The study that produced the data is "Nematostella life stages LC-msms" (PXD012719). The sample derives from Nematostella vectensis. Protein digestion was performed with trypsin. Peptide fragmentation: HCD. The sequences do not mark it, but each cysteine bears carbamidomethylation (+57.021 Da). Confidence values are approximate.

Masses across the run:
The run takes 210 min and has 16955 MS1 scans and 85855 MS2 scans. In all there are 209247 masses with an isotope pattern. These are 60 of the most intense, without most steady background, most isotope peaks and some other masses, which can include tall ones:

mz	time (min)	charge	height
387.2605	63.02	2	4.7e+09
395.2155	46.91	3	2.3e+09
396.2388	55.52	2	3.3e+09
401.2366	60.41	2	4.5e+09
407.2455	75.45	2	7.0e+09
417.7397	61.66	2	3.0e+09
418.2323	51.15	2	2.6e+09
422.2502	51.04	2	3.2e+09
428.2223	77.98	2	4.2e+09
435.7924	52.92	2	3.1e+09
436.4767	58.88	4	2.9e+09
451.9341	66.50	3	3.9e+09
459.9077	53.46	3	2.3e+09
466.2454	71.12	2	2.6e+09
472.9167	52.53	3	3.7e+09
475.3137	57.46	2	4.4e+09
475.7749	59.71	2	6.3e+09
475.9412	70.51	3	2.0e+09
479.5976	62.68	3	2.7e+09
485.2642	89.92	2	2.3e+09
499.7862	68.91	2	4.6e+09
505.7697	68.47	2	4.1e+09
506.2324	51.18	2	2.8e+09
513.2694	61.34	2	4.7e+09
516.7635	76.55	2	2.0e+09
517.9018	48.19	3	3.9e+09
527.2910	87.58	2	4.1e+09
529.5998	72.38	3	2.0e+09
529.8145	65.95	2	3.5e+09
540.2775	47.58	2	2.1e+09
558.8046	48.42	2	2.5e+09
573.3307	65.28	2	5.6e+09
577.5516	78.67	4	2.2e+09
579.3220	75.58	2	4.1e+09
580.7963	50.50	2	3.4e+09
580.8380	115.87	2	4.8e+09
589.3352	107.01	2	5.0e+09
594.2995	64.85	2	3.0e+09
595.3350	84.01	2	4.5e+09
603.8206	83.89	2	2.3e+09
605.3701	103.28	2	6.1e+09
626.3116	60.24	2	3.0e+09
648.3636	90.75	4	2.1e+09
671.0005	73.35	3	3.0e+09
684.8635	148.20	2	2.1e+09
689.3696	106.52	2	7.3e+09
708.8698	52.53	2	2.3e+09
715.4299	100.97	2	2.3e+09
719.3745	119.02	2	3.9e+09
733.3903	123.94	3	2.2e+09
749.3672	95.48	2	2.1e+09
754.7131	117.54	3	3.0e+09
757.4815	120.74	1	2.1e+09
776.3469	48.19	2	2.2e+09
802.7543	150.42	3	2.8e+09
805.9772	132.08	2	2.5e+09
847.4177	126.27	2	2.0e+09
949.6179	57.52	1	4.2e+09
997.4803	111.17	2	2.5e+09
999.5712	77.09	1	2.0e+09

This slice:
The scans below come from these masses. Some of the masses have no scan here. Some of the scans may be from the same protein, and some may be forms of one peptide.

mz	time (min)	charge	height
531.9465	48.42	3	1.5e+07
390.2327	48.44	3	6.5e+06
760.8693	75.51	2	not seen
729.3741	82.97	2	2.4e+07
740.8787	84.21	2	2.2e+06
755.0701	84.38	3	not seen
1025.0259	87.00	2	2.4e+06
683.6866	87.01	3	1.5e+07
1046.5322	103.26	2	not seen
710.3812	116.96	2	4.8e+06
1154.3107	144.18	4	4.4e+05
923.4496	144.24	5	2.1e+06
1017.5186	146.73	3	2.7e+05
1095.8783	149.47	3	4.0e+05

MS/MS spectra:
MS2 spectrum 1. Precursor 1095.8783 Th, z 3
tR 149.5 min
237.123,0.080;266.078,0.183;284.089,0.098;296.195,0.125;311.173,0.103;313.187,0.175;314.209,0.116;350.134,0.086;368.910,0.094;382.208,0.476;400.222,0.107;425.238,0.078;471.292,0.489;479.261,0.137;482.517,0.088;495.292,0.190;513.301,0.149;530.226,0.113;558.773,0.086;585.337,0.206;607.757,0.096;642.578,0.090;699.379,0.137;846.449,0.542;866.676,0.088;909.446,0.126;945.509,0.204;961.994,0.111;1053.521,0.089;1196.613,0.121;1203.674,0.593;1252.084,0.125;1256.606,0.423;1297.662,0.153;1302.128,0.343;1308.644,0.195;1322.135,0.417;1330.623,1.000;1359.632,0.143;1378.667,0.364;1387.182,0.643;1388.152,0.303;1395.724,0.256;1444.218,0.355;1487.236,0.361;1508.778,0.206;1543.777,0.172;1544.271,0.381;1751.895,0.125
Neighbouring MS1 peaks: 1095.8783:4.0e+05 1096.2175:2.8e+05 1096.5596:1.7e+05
First choice: AQLSLLGTEMDFVEDKLSSEFVFNNPNIK [99%]
Ions assigned: 296.20 -> int(LSL-H2O), 313.19 -> b3, 314.21 -> int(LSL), 382.21 -> b4-H2O, 400.22 -> b4, 471.29 -> y4, 495.29 -> b5-H2O, 513.30 -> b5, 585.34 -> y5, 699.38 -> y6, 846.45 -> y7, 945.51 -> y8, 1302.13 -> y22++, 1308.64 -> y11, 1322.14 -> y23-NH3++, 1330.62 -> y23++, 1378.67 -> y12-NH3, 1387.18 -> y24++, 1487.24 -> y26++, 1508.78 -> y13, 1543.78 -> y27++, 1544.27 -> y27++ isotope, 1751.90 -> y15

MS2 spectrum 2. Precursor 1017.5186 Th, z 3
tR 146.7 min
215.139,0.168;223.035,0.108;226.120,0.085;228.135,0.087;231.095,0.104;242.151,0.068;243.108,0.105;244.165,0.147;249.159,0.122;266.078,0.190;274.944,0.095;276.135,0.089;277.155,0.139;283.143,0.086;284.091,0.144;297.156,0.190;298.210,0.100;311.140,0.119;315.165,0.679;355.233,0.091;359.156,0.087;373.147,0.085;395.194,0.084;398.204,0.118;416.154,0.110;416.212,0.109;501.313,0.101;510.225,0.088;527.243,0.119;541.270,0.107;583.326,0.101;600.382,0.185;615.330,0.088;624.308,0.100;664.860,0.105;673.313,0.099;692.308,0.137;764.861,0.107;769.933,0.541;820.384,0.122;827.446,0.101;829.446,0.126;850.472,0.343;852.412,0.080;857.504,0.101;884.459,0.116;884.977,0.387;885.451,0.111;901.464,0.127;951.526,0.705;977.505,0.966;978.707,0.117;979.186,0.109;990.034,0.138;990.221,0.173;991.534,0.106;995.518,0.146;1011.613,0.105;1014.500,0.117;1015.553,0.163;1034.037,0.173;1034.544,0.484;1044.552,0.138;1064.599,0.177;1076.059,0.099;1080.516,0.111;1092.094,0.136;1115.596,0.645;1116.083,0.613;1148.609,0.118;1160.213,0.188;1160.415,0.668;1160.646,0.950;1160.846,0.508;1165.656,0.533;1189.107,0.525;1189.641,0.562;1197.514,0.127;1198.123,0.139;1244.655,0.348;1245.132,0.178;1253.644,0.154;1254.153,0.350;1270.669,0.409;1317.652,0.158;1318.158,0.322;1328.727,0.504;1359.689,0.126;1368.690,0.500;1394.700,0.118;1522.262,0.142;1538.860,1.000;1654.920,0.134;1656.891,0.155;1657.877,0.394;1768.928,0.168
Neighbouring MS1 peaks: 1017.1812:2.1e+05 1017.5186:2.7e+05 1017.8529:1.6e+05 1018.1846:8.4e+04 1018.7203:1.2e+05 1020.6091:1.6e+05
First choice: NSLTEQFYLWNDPIYTITSYVTRPK isolated at M+1 [98%]
Ions assigned: 215.14 -> int(LT), 231.10 -> int(TE), 242.15 -> y4-H2O++, 244.17 -> y2, 249.16 -> int(YL-CO), 276.14 -> int(QF), 277.16 -> int(YL), 283.14 -> int(FY-CO), 297.16 -> b3-H2O, 311.14 -> int(FY), 315.17 -> b3, 359.16 -> int(TEQ), 398.20 -> b4-H2O, 416.15 -> int(WND), 416.21 -> b4, 501.31 -> y4, 527.24 -> b5-H2O, 583.33 -> y10++, 600.38 -> y5, 664.86 -> y11++, 673.31 -> b6, 769.93 -> y13++, 820.38 -> b7, 827.45 -> y14++, 850.47 -> y7, 884.46 -> y15++, 951.53 -> y8, 977.51 -> y16++, 1034.04 -> y17++, 1034.54 -> y17++ isotope, 1064.60 -> y9, 1115.60 -> y18++, 1148.61 -> y10-NH3, 1165.66 -> y10, 1189.11 -> y19++, 1244.66 -> y20-NH3++, 1317.65 -> y21++, 1318.16 -> y21++ isotope, 1328.73 -> y11, 1359.69 -> y22-NH3++, 1394.70 -> b23-H2O++, 1538.86 -> y13

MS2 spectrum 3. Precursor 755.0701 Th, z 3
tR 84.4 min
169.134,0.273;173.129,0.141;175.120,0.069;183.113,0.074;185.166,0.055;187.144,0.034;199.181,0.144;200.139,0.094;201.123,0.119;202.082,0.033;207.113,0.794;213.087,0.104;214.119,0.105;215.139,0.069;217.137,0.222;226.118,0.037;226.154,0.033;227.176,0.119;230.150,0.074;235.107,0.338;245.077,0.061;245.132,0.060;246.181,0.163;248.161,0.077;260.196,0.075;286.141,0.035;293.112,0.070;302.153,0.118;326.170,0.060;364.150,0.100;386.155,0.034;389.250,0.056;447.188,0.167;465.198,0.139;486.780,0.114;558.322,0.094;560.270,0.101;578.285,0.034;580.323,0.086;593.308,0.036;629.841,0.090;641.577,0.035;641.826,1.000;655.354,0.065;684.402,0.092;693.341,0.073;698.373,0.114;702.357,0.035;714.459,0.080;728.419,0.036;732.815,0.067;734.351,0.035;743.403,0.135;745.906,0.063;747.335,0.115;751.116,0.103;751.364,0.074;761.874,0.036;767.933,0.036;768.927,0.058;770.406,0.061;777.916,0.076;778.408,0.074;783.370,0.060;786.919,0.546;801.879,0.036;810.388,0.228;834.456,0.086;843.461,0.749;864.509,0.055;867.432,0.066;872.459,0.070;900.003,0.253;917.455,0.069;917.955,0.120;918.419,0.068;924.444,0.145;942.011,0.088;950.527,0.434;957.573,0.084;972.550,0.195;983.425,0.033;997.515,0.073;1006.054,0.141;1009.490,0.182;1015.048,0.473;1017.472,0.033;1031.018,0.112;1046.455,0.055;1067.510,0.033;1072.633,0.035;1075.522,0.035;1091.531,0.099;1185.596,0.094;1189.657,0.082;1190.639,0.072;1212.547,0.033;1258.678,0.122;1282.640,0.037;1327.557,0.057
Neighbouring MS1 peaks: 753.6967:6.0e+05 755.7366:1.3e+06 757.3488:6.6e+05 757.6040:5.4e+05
First choice: AYETILSNIGEDKDRQGLLK [99%]
Ions assigned: 173.13 -> int(LS-CO), 183.11 -> int(LS-H2O), 187.14 -> y3++, 199.18 -> int(IL-CO), 201.12 -> int(LS), 202.08 -> int(SN), 207.11 -> a2, 215.14 -> int(TI), 227.18 -> int(IL), 235.11 -> b2, 245.08 -> int(ED), 260.20 -> y2, 293.11 -> int(YE), 364.15 -> b3, 447.19 -> b4-H2O, 465.20 -> b4, 560.27 -> b5-H2O, 578.29 -> b5, 629.84 -> y11++, 714.46 -> y6, 743.40 -> y13++, 777.92 -> y14-H2O++, 786.92 -> y14++, 834.46 -> y15-H2O++, 843.46 -> y15++, 900.00 -> y16++, 917.46 -> b16++, 917.96 -> b16++ isotope, 942.01 -> y17-NH3++, 950.53 -> y17++, 1015.05 -> y18++, 1258.68 -> y11

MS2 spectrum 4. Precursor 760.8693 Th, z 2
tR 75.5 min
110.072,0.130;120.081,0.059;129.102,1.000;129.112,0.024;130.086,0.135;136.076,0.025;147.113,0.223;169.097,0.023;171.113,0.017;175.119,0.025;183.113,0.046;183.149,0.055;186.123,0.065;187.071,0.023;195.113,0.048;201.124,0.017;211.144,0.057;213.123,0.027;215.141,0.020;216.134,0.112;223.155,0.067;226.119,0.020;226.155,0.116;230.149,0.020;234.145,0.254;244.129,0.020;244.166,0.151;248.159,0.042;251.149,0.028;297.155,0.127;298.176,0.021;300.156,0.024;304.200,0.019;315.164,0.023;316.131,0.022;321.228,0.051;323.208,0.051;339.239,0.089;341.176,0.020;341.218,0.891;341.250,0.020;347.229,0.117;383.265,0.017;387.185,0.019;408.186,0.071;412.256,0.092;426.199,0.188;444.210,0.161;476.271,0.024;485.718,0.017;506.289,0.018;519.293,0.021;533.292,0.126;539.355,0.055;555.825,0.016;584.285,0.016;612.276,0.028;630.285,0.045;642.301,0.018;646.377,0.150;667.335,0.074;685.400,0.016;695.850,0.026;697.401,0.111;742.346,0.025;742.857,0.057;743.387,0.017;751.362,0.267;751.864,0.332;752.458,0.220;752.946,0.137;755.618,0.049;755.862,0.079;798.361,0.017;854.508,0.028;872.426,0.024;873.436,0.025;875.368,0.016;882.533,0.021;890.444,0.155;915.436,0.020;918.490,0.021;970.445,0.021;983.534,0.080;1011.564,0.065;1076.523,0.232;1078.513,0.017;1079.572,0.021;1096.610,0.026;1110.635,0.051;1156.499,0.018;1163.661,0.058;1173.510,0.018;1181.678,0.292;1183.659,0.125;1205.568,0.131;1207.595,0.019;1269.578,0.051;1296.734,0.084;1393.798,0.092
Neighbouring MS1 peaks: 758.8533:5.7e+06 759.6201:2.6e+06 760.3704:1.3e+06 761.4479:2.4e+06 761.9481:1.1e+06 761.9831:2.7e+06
First choice: EGKEWEDLGELSK isolated at M+1 [99%]
Ions assigned: 129.10 -> y1-H2O, 130.09 -> y1-NH3, 147.11 -> y1, 187.07 -> b2, 216.13 -> y2-H2O, 234.15 -> y2, 297.16 -> b3-H2O, 300.16 -> int(LGE), 315.16 -> b3, 347.23 -> y3, 387.19 -> int(GELS), 426.20 -> b4-H2O, 444.21 -> b4, 476.27 -> y4, 533.29 -> y5, 612.28 -> b5-H2O, 630.29 -> b5, 646.38 -> y6, 667.34 -> y11++, 695.85 -> y12++, 743.39 -> y7-H2O, 751.36 -> precursor-H2O++, 751.86 -> precursor-H2O++ isotope, 890.44 -> y8, 1076.52 -> y9, 1173.51 -> b10, 1205.57 -> y10

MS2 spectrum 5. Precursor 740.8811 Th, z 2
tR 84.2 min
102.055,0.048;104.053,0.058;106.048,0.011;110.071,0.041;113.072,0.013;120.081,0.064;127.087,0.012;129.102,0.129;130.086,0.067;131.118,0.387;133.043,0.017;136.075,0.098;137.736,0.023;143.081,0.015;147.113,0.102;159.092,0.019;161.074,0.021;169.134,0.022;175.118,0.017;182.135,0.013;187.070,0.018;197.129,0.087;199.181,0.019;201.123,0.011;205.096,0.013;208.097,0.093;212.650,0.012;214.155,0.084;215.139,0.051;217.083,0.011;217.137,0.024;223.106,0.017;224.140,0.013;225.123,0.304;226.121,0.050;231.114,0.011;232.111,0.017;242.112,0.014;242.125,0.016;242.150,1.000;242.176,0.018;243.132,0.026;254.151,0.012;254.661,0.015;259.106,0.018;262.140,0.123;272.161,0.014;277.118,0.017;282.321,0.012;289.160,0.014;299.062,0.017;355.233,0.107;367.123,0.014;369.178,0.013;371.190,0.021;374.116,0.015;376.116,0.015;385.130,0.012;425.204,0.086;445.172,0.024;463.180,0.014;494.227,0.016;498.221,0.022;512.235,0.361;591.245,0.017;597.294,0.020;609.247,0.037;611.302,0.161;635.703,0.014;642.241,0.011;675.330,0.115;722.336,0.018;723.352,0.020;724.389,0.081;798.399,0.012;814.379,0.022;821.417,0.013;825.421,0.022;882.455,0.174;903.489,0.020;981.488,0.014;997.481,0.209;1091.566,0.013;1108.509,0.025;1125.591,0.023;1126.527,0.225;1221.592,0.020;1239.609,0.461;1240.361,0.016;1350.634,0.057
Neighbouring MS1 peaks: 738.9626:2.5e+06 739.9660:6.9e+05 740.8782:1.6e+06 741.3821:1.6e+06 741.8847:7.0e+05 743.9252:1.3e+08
First choice: IQLEDGTLVSYDK [99%]
Ions assigned: 102.06 -> imm E, 129.10 -> y1-H2O, 130.09 -> y1-NH3, 136.08 -> imm Y, 147.11 -> y1, 197.13 -> int(TL-H2O), 214.16 -> a2, 215.14 -> int(TL), 224.14 -> b2-H2O, 225.12 -> b2-NH3, 242.15 -> b2, 243.13 -> int(LE), 254.15 -> int(GTL-H2O), 262.14 -> y2, 272.16 -> int(GTL), 355.23 -> b3, 371.19 -> int(QLE), 425.20 -> y3, 494.23 -> y4-H2O, 512.24 -> y4, 611.30 -> y5, 675.33 -> y12-H2O++, 724.39 -> y6, 882.46 -> y8, 997.48 -> y9, 1108.51 -> y10-H2O, 1126.53 -> y10, 1221.59 -> y11-H2O, 1239.61 -> y11, 1350.63 -> y12-NH3

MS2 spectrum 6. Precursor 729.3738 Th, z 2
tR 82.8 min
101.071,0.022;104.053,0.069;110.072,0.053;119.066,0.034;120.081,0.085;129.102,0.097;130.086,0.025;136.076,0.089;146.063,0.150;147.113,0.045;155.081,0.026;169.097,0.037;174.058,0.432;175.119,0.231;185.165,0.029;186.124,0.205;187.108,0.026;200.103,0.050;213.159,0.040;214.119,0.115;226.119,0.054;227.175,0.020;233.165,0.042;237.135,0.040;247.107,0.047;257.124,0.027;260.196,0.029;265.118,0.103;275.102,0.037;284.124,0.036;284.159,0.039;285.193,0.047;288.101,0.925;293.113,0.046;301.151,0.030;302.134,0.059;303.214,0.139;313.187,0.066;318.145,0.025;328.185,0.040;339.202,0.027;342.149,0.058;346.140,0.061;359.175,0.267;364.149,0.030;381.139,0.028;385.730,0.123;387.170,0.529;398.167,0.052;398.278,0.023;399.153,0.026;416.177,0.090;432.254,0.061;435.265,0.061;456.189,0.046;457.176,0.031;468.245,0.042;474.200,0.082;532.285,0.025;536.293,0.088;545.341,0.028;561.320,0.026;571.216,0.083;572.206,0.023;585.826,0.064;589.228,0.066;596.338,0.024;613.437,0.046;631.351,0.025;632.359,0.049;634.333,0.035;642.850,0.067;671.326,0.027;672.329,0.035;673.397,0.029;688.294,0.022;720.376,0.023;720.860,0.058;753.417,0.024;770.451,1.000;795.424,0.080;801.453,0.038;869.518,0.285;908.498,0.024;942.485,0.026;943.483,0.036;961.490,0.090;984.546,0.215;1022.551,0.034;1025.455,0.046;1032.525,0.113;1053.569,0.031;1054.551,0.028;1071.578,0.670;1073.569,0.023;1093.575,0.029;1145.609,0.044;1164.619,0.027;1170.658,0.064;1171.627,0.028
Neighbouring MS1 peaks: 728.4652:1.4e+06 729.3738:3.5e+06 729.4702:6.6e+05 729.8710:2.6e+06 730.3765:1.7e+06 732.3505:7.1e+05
First choice: (ac)-MNVSDVPQLEKR [99%]
Ions assigned: 101.07 -> imm Q, 104.05 -> imm M, 146.06 -> a1, 169.10 -> int(VS-H2O), 174.06 -> b1, 175.12 -> y1, 186.12 -> int(NV-CO), 187.11 -> int(VS), 214.12 -> int(NV), 226.12 -> int(PQ), 284.12 -> int(VSD-H2O), 288.10 -> b2, 301.15 -> int(NVS), 302.13 -> int(VSD), 303.21 -> y2, 339.20 -> int(PQL), 359.18 -> a3, 385.73 -> y6++, 387.17 -> b3, 416.18 -> int(NVSD), 432.25 -> y3, 435.27 -> y7++, 456.19 -> b4-H2O, 457.18 -> b4-NH3, 468.25 -> int(PQLE), 474.20 -> b4, 536.29 -> y9++, 545.34 -> y4, 571.22 -> b5-H2O, 572.21 -> b5-NH3, 585.83 -> y10++, 589.23 -> b5, 596.34 -> int(PQLEK), 634.33 -> y11-NH3++, 642.85 -> y11++, 673.40 -> y5, 688.29 -> b6, 720.38 -> precursor-H2O++, 720.86 -> precursor-NH3++, 770.45 -> y6, 869.52 -> y7, 984.55 -> y8, 1053.57 -> y9-H2O, 1054.55 -> y9-NH3, 1071.58 -> y9, 1170.66 -> y10

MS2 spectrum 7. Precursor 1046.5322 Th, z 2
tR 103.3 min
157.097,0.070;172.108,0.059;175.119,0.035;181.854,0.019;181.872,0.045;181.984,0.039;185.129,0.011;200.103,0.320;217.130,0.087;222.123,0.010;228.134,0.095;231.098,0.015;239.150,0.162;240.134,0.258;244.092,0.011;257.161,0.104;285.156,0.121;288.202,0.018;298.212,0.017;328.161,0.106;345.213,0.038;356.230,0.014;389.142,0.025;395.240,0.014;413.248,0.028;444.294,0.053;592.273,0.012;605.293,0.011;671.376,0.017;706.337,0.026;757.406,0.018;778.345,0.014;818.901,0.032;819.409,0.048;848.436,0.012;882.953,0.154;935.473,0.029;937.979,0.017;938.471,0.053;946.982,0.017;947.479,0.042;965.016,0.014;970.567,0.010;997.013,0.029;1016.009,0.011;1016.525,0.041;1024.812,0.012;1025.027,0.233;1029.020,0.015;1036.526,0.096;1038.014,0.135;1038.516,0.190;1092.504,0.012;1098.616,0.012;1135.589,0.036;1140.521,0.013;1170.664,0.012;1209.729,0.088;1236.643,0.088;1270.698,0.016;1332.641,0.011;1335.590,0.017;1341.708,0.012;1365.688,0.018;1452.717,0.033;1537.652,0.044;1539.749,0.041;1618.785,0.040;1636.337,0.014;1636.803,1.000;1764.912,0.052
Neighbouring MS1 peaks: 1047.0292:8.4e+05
First choice: (carb)-GVQKPSSETVTSCMLGVLR [85%] / another sequence or form [15%]
Ions assigned: 157.10 -> int(GV), 172.11 -> a2, 175.12 -> y1, 200.10 -> b2, 228.13 -> int(VQ), 231.10 -> int(ET), 257.16 -> int(QK), 288.20 -> y2, 328.16 -> b3, 356.23 -> int(VQK), 444.29 -> y4, 818.90 -> y15++, 819.41 -> y15++ isotope, 882.95 -> y16++, 935.47 -> y8, 937.98 -> y17-H2O++, 938.47 -> y17-NH3++, 946.98 -> y17++, 1036.53 -> y9, 1038.01 -> precursor-NH3++, 1038.52 -> b10-H2O, 1135.59 -> y10, 1236.64 -> y11, 1365.69 -> y12, 1452.72 -> y13, 1539.75 -> y14, 1618.79 -> y15-H2O, 1636.80 -> y15, 1764.91 -> y16

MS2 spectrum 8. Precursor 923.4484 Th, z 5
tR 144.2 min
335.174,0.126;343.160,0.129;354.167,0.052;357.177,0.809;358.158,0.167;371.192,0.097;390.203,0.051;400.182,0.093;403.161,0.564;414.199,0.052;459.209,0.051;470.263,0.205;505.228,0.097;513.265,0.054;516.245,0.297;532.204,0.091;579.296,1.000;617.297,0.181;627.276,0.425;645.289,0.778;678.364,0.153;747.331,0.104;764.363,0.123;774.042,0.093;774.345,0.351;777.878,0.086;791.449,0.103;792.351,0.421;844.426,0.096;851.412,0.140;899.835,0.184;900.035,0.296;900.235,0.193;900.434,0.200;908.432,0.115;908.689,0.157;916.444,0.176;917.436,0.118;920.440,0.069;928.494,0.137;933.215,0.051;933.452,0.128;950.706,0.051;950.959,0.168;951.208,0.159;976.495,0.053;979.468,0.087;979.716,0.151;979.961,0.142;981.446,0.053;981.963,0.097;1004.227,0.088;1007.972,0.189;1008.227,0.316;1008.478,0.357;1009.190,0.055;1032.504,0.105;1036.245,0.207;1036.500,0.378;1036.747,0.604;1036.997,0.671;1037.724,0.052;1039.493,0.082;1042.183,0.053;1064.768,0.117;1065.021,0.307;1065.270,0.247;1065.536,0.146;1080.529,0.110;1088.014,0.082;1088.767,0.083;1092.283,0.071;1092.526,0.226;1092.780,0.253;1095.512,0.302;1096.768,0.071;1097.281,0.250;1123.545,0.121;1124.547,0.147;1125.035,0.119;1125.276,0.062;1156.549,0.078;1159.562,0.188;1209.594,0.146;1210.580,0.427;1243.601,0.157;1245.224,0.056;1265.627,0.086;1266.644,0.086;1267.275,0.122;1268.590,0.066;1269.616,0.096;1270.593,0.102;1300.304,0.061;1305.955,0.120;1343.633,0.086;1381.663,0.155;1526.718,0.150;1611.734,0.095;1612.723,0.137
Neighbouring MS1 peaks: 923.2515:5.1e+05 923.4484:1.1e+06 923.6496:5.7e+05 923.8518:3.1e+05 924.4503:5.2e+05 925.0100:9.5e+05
First choice: VQEILN(deam)DAVFDEDHDELVIVKDIEMFSLCEHHLVPFMGK isolated at M+1 [80%] / VQEILNDAVFDEDHDELVIVKDIEMFSLCEHHLVPFMGK isolated at M+2 [10%]
A deamidated peptide is hard to tell from a heavier isotope of the unmodified one.
Ions assigned (best match): 335.17 -> y3, 357.18 -> b3, 371.19 -> int(QEI), 470.26 -> b4, 579.30 -> y5, 678.36 -> y6, 777.88 -> y13++, 791.45 -> y7, 851.41 -> y14++, 908.43 -> y15-NH3++, 928.49 -> y8, 981.45 -> y16++, 1095.51 -> y18++, 1159.56 -> y19++, 1210.58 -> y30+++, 1243.60 -> y31+++, 1265.63 -> y21++, 1267.28 -> y32+++, 1269.62 -> b22++, 1381.66 -> y35+++

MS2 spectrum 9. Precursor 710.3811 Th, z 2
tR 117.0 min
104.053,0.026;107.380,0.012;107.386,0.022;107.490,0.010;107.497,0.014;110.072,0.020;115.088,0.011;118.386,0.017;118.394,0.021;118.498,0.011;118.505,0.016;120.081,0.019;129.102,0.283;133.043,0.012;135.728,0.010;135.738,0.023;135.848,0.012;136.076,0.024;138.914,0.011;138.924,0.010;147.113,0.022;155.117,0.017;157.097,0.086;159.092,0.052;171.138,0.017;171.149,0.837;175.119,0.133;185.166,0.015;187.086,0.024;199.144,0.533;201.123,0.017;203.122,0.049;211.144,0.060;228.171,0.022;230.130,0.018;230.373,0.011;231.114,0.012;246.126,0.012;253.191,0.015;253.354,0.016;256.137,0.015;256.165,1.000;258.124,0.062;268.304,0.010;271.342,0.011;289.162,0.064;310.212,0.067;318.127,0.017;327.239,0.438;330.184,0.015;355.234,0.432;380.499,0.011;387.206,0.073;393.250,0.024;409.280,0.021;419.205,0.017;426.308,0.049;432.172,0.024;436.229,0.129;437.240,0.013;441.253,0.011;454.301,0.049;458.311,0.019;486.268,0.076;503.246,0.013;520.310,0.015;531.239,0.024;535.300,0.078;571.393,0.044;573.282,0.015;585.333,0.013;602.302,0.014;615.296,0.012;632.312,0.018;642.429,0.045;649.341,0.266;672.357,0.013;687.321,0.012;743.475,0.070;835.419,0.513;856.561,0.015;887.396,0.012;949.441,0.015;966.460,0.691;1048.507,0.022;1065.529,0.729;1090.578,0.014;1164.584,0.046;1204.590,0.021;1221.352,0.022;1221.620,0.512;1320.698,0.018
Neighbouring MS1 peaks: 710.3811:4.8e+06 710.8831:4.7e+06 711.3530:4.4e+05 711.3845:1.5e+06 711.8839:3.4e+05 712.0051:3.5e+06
First choice: VVGVVMWNVFNR [99%]
Ions assigned: 104.05 -> imm M, 120.08 -> imm F, 129.10 -> int(VG-CO), 157.10 -> int(VG), 159.09 -> imm W, 171.15 -> a2, 175.12 -> y1, 199.14 -> b2, 203.12 -> int(VM-CO), 228.17 -> a3, 231.11 -> int(VM), 256.17 -> b3, 289.16 -> y2, 318.13 -> int(MW), 327.24 -> a4, 330.18 -> int(VVM), 355.23 -> b4, 387.21 -> int(GVVM), 419.21 -> y3-NH3, 426.31 -> a5, 432.17 -> int(MWN), 436.23 -> y3, 454.30 -> b5, 531.24 -> int(VMWN), 535.30 -> y4, 632.31 -> y5-NH3, 649.34 -> y5, 835.42 -> y6, 949.44 -> y7-NH3, 966.46 -> y7, 1048.51 -> y8-NH3, 1065.53 -> y8, 1204.59 -> y10-NH3, 1221.62 -> y10, 1320.70 -> y11

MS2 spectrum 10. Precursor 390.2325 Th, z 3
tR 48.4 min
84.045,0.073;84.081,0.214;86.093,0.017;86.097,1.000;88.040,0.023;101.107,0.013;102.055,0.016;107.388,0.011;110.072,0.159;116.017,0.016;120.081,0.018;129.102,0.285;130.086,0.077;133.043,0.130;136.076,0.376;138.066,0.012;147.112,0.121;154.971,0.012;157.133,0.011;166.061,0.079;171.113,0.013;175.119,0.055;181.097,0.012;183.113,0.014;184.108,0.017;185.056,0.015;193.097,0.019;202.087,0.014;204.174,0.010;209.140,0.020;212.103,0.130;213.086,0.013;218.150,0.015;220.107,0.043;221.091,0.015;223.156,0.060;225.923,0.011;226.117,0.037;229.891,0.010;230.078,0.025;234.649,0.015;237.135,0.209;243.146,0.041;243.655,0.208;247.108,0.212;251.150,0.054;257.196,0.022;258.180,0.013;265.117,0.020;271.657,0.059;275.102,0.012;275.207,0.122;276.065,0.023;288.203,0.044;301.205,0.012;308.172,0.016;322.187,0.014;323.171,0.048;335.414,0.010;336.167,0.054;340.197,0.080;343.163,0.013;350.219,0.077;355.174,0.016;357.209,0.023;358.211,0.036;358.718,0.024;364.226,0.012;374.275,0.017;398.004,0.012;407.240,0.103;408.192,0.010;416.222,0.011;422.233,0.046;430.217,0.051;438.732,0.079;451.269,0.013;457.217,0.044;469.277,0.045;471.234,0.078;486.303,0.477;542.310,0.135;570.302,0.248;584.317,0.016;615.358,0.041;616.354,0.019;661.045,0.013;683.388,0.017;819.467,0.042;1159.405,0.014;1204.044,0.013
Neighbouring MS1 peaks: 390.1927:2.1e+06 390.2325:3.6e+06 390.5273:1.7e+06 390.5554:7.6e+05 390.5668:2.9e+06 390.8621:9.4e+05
First choice: VHIGYLPNKK [99%]
Ions assigned: 84.08 -> imm K-NH3, 86.10 -> imm L/I, 101.11 -> imm K, 110.07 -> imm H, 129.10 -> y1-H2O, 130.09 -> y1-NH3, 136.08 -> imm Y, 147.11 -> y1, 171.11 -> int(IG), 184.11 -> int(PN-CO), 193.10 -> int(GY-CO), 209.14 -> a2, 212.10 -> int(PN), 221.09 -> int(GY), 223.16 -> int(HI-CO), 237.14 -> b2, 243.15 -> int(NK), 243.66 -> y4++, 251.15 -> int(HI), 257.20 -> y2-H2O, 258.18 -> y2-NH3, 275.21 -> y2, 308.17 -> int(HIG), 340.20 -> int(PNK), 350.22 -> b3, 357.21 -> y9+++, 407.24 -> b4, 469.28 -> y4-NH3, 471.23 -> int(HIGY), 486.30 -> y4, 542.31 -> a5, 570.30 -> b5, 683.39 -> b6, 819.47 -> y7

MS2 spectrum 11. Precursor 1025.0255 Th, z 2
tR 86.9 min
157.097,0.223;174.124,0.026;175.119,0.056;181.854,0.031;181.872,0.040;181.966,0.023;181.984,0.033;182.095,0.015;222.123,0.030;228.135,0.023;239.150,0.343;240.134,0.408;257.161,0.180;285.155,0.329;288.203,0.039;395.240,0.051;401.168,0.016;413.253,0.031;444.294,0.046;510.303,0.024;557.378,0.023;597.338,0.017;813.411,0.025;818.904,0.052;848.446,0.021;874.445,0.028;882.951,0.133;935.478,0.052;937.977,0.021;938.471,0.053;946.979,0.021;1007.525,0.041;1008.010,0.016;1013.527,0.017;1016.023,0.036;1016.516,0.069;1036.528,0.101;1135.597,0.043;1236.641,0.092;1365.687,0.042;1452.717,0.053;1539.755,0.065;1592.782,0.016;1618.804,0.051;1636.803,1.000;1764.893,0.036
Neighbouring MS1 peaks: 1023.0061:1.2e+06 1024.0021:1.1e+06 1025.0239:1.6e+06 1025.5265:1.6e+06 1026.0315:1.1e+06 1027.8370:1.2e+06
Compared with scan 7, the neutral mass is about 43.01 Da lighter. Recurring here: scan 7's y12, y13, y14, y15, y15++, y16, y16++ and y17++. Shifted by that mass: that scan's b3 to 285.16.
First choice: GVQKPSSETVTSCMLGVLR [99%]
Ions assigned: 157.10 -> b2, 175.12 -> y1, 228.14 -> int(VQ), 257.16 -> a3, 285.16 -> b3, 288.20 -> y2, 395.24 -> b4-H2O, 401.17 -> int(PSSE), 413.25 -> b4, 444.29 -> y4, 510.30 -> b5, 557.38 -> y5, 597.34 -> b6, 813.41 -> b8, 818.90 -> y15++, 848.45 -> y7, 874.45 -> y16-NH3++, 882.95 -> y16++, 935.48 -> y8, 937.98 -> b18++, 938.47 -> y17-NH3++, 946.98 -> y17++, 1013.53 -> b10, 1016.02 -> precursor-H2O++, 1016.52 -> precursor-NH3++, 1036.53 -> y9, 1135.60 -> y10, 1236.64 -> y11, 1365.69 -> y12, 1452.72 -> y13, 1539.76 -> y14, 1618.80 -> y15-H2O, 1636.80 -> y15, 1764.89 -> y16

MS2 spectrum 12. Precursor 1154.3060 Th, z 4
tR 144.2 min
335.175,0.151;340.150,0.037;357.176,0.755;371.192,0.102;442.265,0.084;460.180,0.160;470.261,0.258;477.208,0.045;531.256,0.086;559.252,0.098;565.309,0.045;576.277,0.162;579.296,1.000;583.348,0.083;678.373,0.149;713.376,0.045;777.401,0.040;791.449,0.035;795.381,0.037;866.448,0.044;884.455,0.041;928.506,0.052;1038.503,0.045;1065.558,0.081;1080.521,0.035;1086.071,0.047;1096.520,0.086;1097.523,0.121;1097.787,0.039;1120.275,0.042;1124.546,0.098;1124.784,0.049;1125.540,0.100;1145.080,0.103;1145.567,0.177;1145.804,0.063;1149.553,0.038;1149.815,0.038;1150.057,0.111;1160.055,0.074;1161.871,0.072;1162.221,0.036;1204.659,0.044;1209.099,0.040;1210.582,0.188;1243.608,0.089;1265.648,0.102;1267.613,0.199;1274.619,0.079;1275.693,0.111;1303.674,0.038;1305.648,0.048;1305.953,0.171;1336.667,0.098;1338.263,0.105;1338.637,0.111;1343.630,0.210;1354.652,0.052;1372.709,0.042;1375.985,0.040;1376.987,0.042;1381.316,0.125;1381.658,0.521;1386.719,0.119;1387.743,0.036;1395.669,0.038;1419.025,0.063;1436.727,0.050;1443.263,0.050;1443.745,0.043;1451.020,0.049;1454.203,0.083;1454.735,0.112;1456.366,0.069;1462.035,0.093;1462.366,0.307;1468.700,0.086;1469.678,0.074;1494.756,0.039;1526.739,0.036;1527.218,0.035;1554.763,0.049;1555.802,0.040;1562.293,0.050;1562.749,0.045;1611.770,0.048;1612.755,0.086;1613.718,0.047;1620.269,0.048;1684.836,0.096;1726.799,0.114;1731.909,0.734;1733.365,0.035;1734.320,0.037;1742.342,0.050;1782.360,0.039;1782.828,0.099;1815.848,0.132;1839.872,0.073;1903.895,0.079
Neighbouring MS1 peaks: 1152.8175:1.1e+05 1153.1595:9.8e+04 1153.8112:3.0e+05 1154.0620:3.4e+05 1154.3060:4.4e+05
First choice: VQEILN(deam)DAVFDEDHDELVIVKDIEMFSLCEHHLVPFMGK isolated at M+2 [70%] / VQEILNDAVFDEDHDELVIVKDIEMFSLCEHHLVPFMGK isolated at M+3 [20%]
A deamidated peptide is hard to tell from a heavier isotope of the unmodified one.
Ions assigned (best match): 335.18 -> y3, 340.15 -> b3-NH3, 357.18 -> b3, 371.19 -> int(QEI), 442.27 -> a4, 470.26 -> b4, 579.30 -> y5, 583.35 -> b5, 678.37 -> y6, 791.45 -> y7, 795.38 -> b7-H2O, 884.46 -> b23+++, 928.51 -> y8, 1065.56 -> y9, 1149.55 -> precursor-NH3++++, 1209.10 -> y20++, 1210.58 -> y30+++, 1243.61 -> y31+++, 1265.65 -> y21++, 1274.62 -> b32+++, 1354.65 -> y11, 1381.66 -> y35+++, 1462.37 -> y37+++, 1554.76 -> y13, 1562.29 -> y26++, 1815.85 -> y15-NH3

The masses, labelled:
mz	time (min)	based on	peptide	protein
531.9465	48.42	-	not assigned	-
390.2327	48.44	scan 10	VHIGYLPNKK	GTP cyclohydrolase 1 (A7RNY6)
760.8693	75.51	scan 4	EGKEWEDLGELSK isolated at M+1	Apoptosis-inducing factor 1, mitochondrial (A7RFR9)
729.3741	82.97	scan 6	(ac)-MNVSDVPQLEKR	GTP cyclohydrolase 1 (A7RNY6)
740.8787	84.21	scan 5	IQLEDGTLVSYDK	Apoptosis-inducing factor 1, mitochondrial (A7RFR9)
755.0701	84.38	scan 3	AYETILSNIGEDKDRQGLLK	GTP cyclohydrolase 1 (A7RNY6)
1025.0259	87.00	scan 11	GVQKPSSETVTSCMLGVLR	GTP cyclohydrolase 1 (A7RNY6)
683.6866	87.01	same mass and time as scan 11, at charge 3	GVQKPSSETVTSCMLGVLR	GTP cyclohydrolase 1 (A7RNY6)
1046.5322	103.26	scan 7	(carb)-GVQKPSSETVTSCMLGVLR	GTP cyclohydrolase 1 (A7RNY6)
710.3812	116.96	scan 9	VVGVVMWNVFNR	Apoptosis-inducing factor 1, mitochondrial (A7RFR9)
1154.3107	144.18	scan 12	VQEILN(deam)DAVFDEDHDELVIVKDIEMFSLCEHHLVPFMGK isolated at M+2 (uncertain)	GTP cyclohydrolase 1 (A7RNY6)
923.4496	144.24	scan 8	VQEILN(deam)DAVFDEDHDELVIVKDIEMFSLCEHHLVPFMGK isolated at M+1 (uncertain)	GTP cyclohydrolase 1 (A7RNY6)
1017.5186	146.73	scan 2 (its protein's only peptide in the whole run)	NSLTEQFYLWNDPIYTITSYVTRPK isolated at M+1	Methyltransferase type 11 domain-containing protein (A7S2R1) (rests on one peptide)
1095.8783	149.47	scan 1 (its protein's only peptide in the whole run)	AQLSLLGTEMDFVEDKLSSEFVFNNPNIK	Iron-sulfur cluster assembly 1 homolog, mitochondrial (A7SMX8) (rests on one peptide)

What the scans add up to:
- Scans 3, 6, 7, 8, 10, 11 and 12: 5 peptides of GTP cyclohydrolase 1 (NEMVEDRAFT_v1g199909, A7RNY6). These scans cover residues 1-12, 29-48, 68-116 and 172-190 of its 208 residues.
- Scans 4, 5 and 9: 3 peptides of Apoptosis-inducing factor 1, mitochondrial (NEMVEDRAFT_v1g79630, A7RFR9). These scans cover residues 134-146, 460-471 and 481-493 of its 501 residues.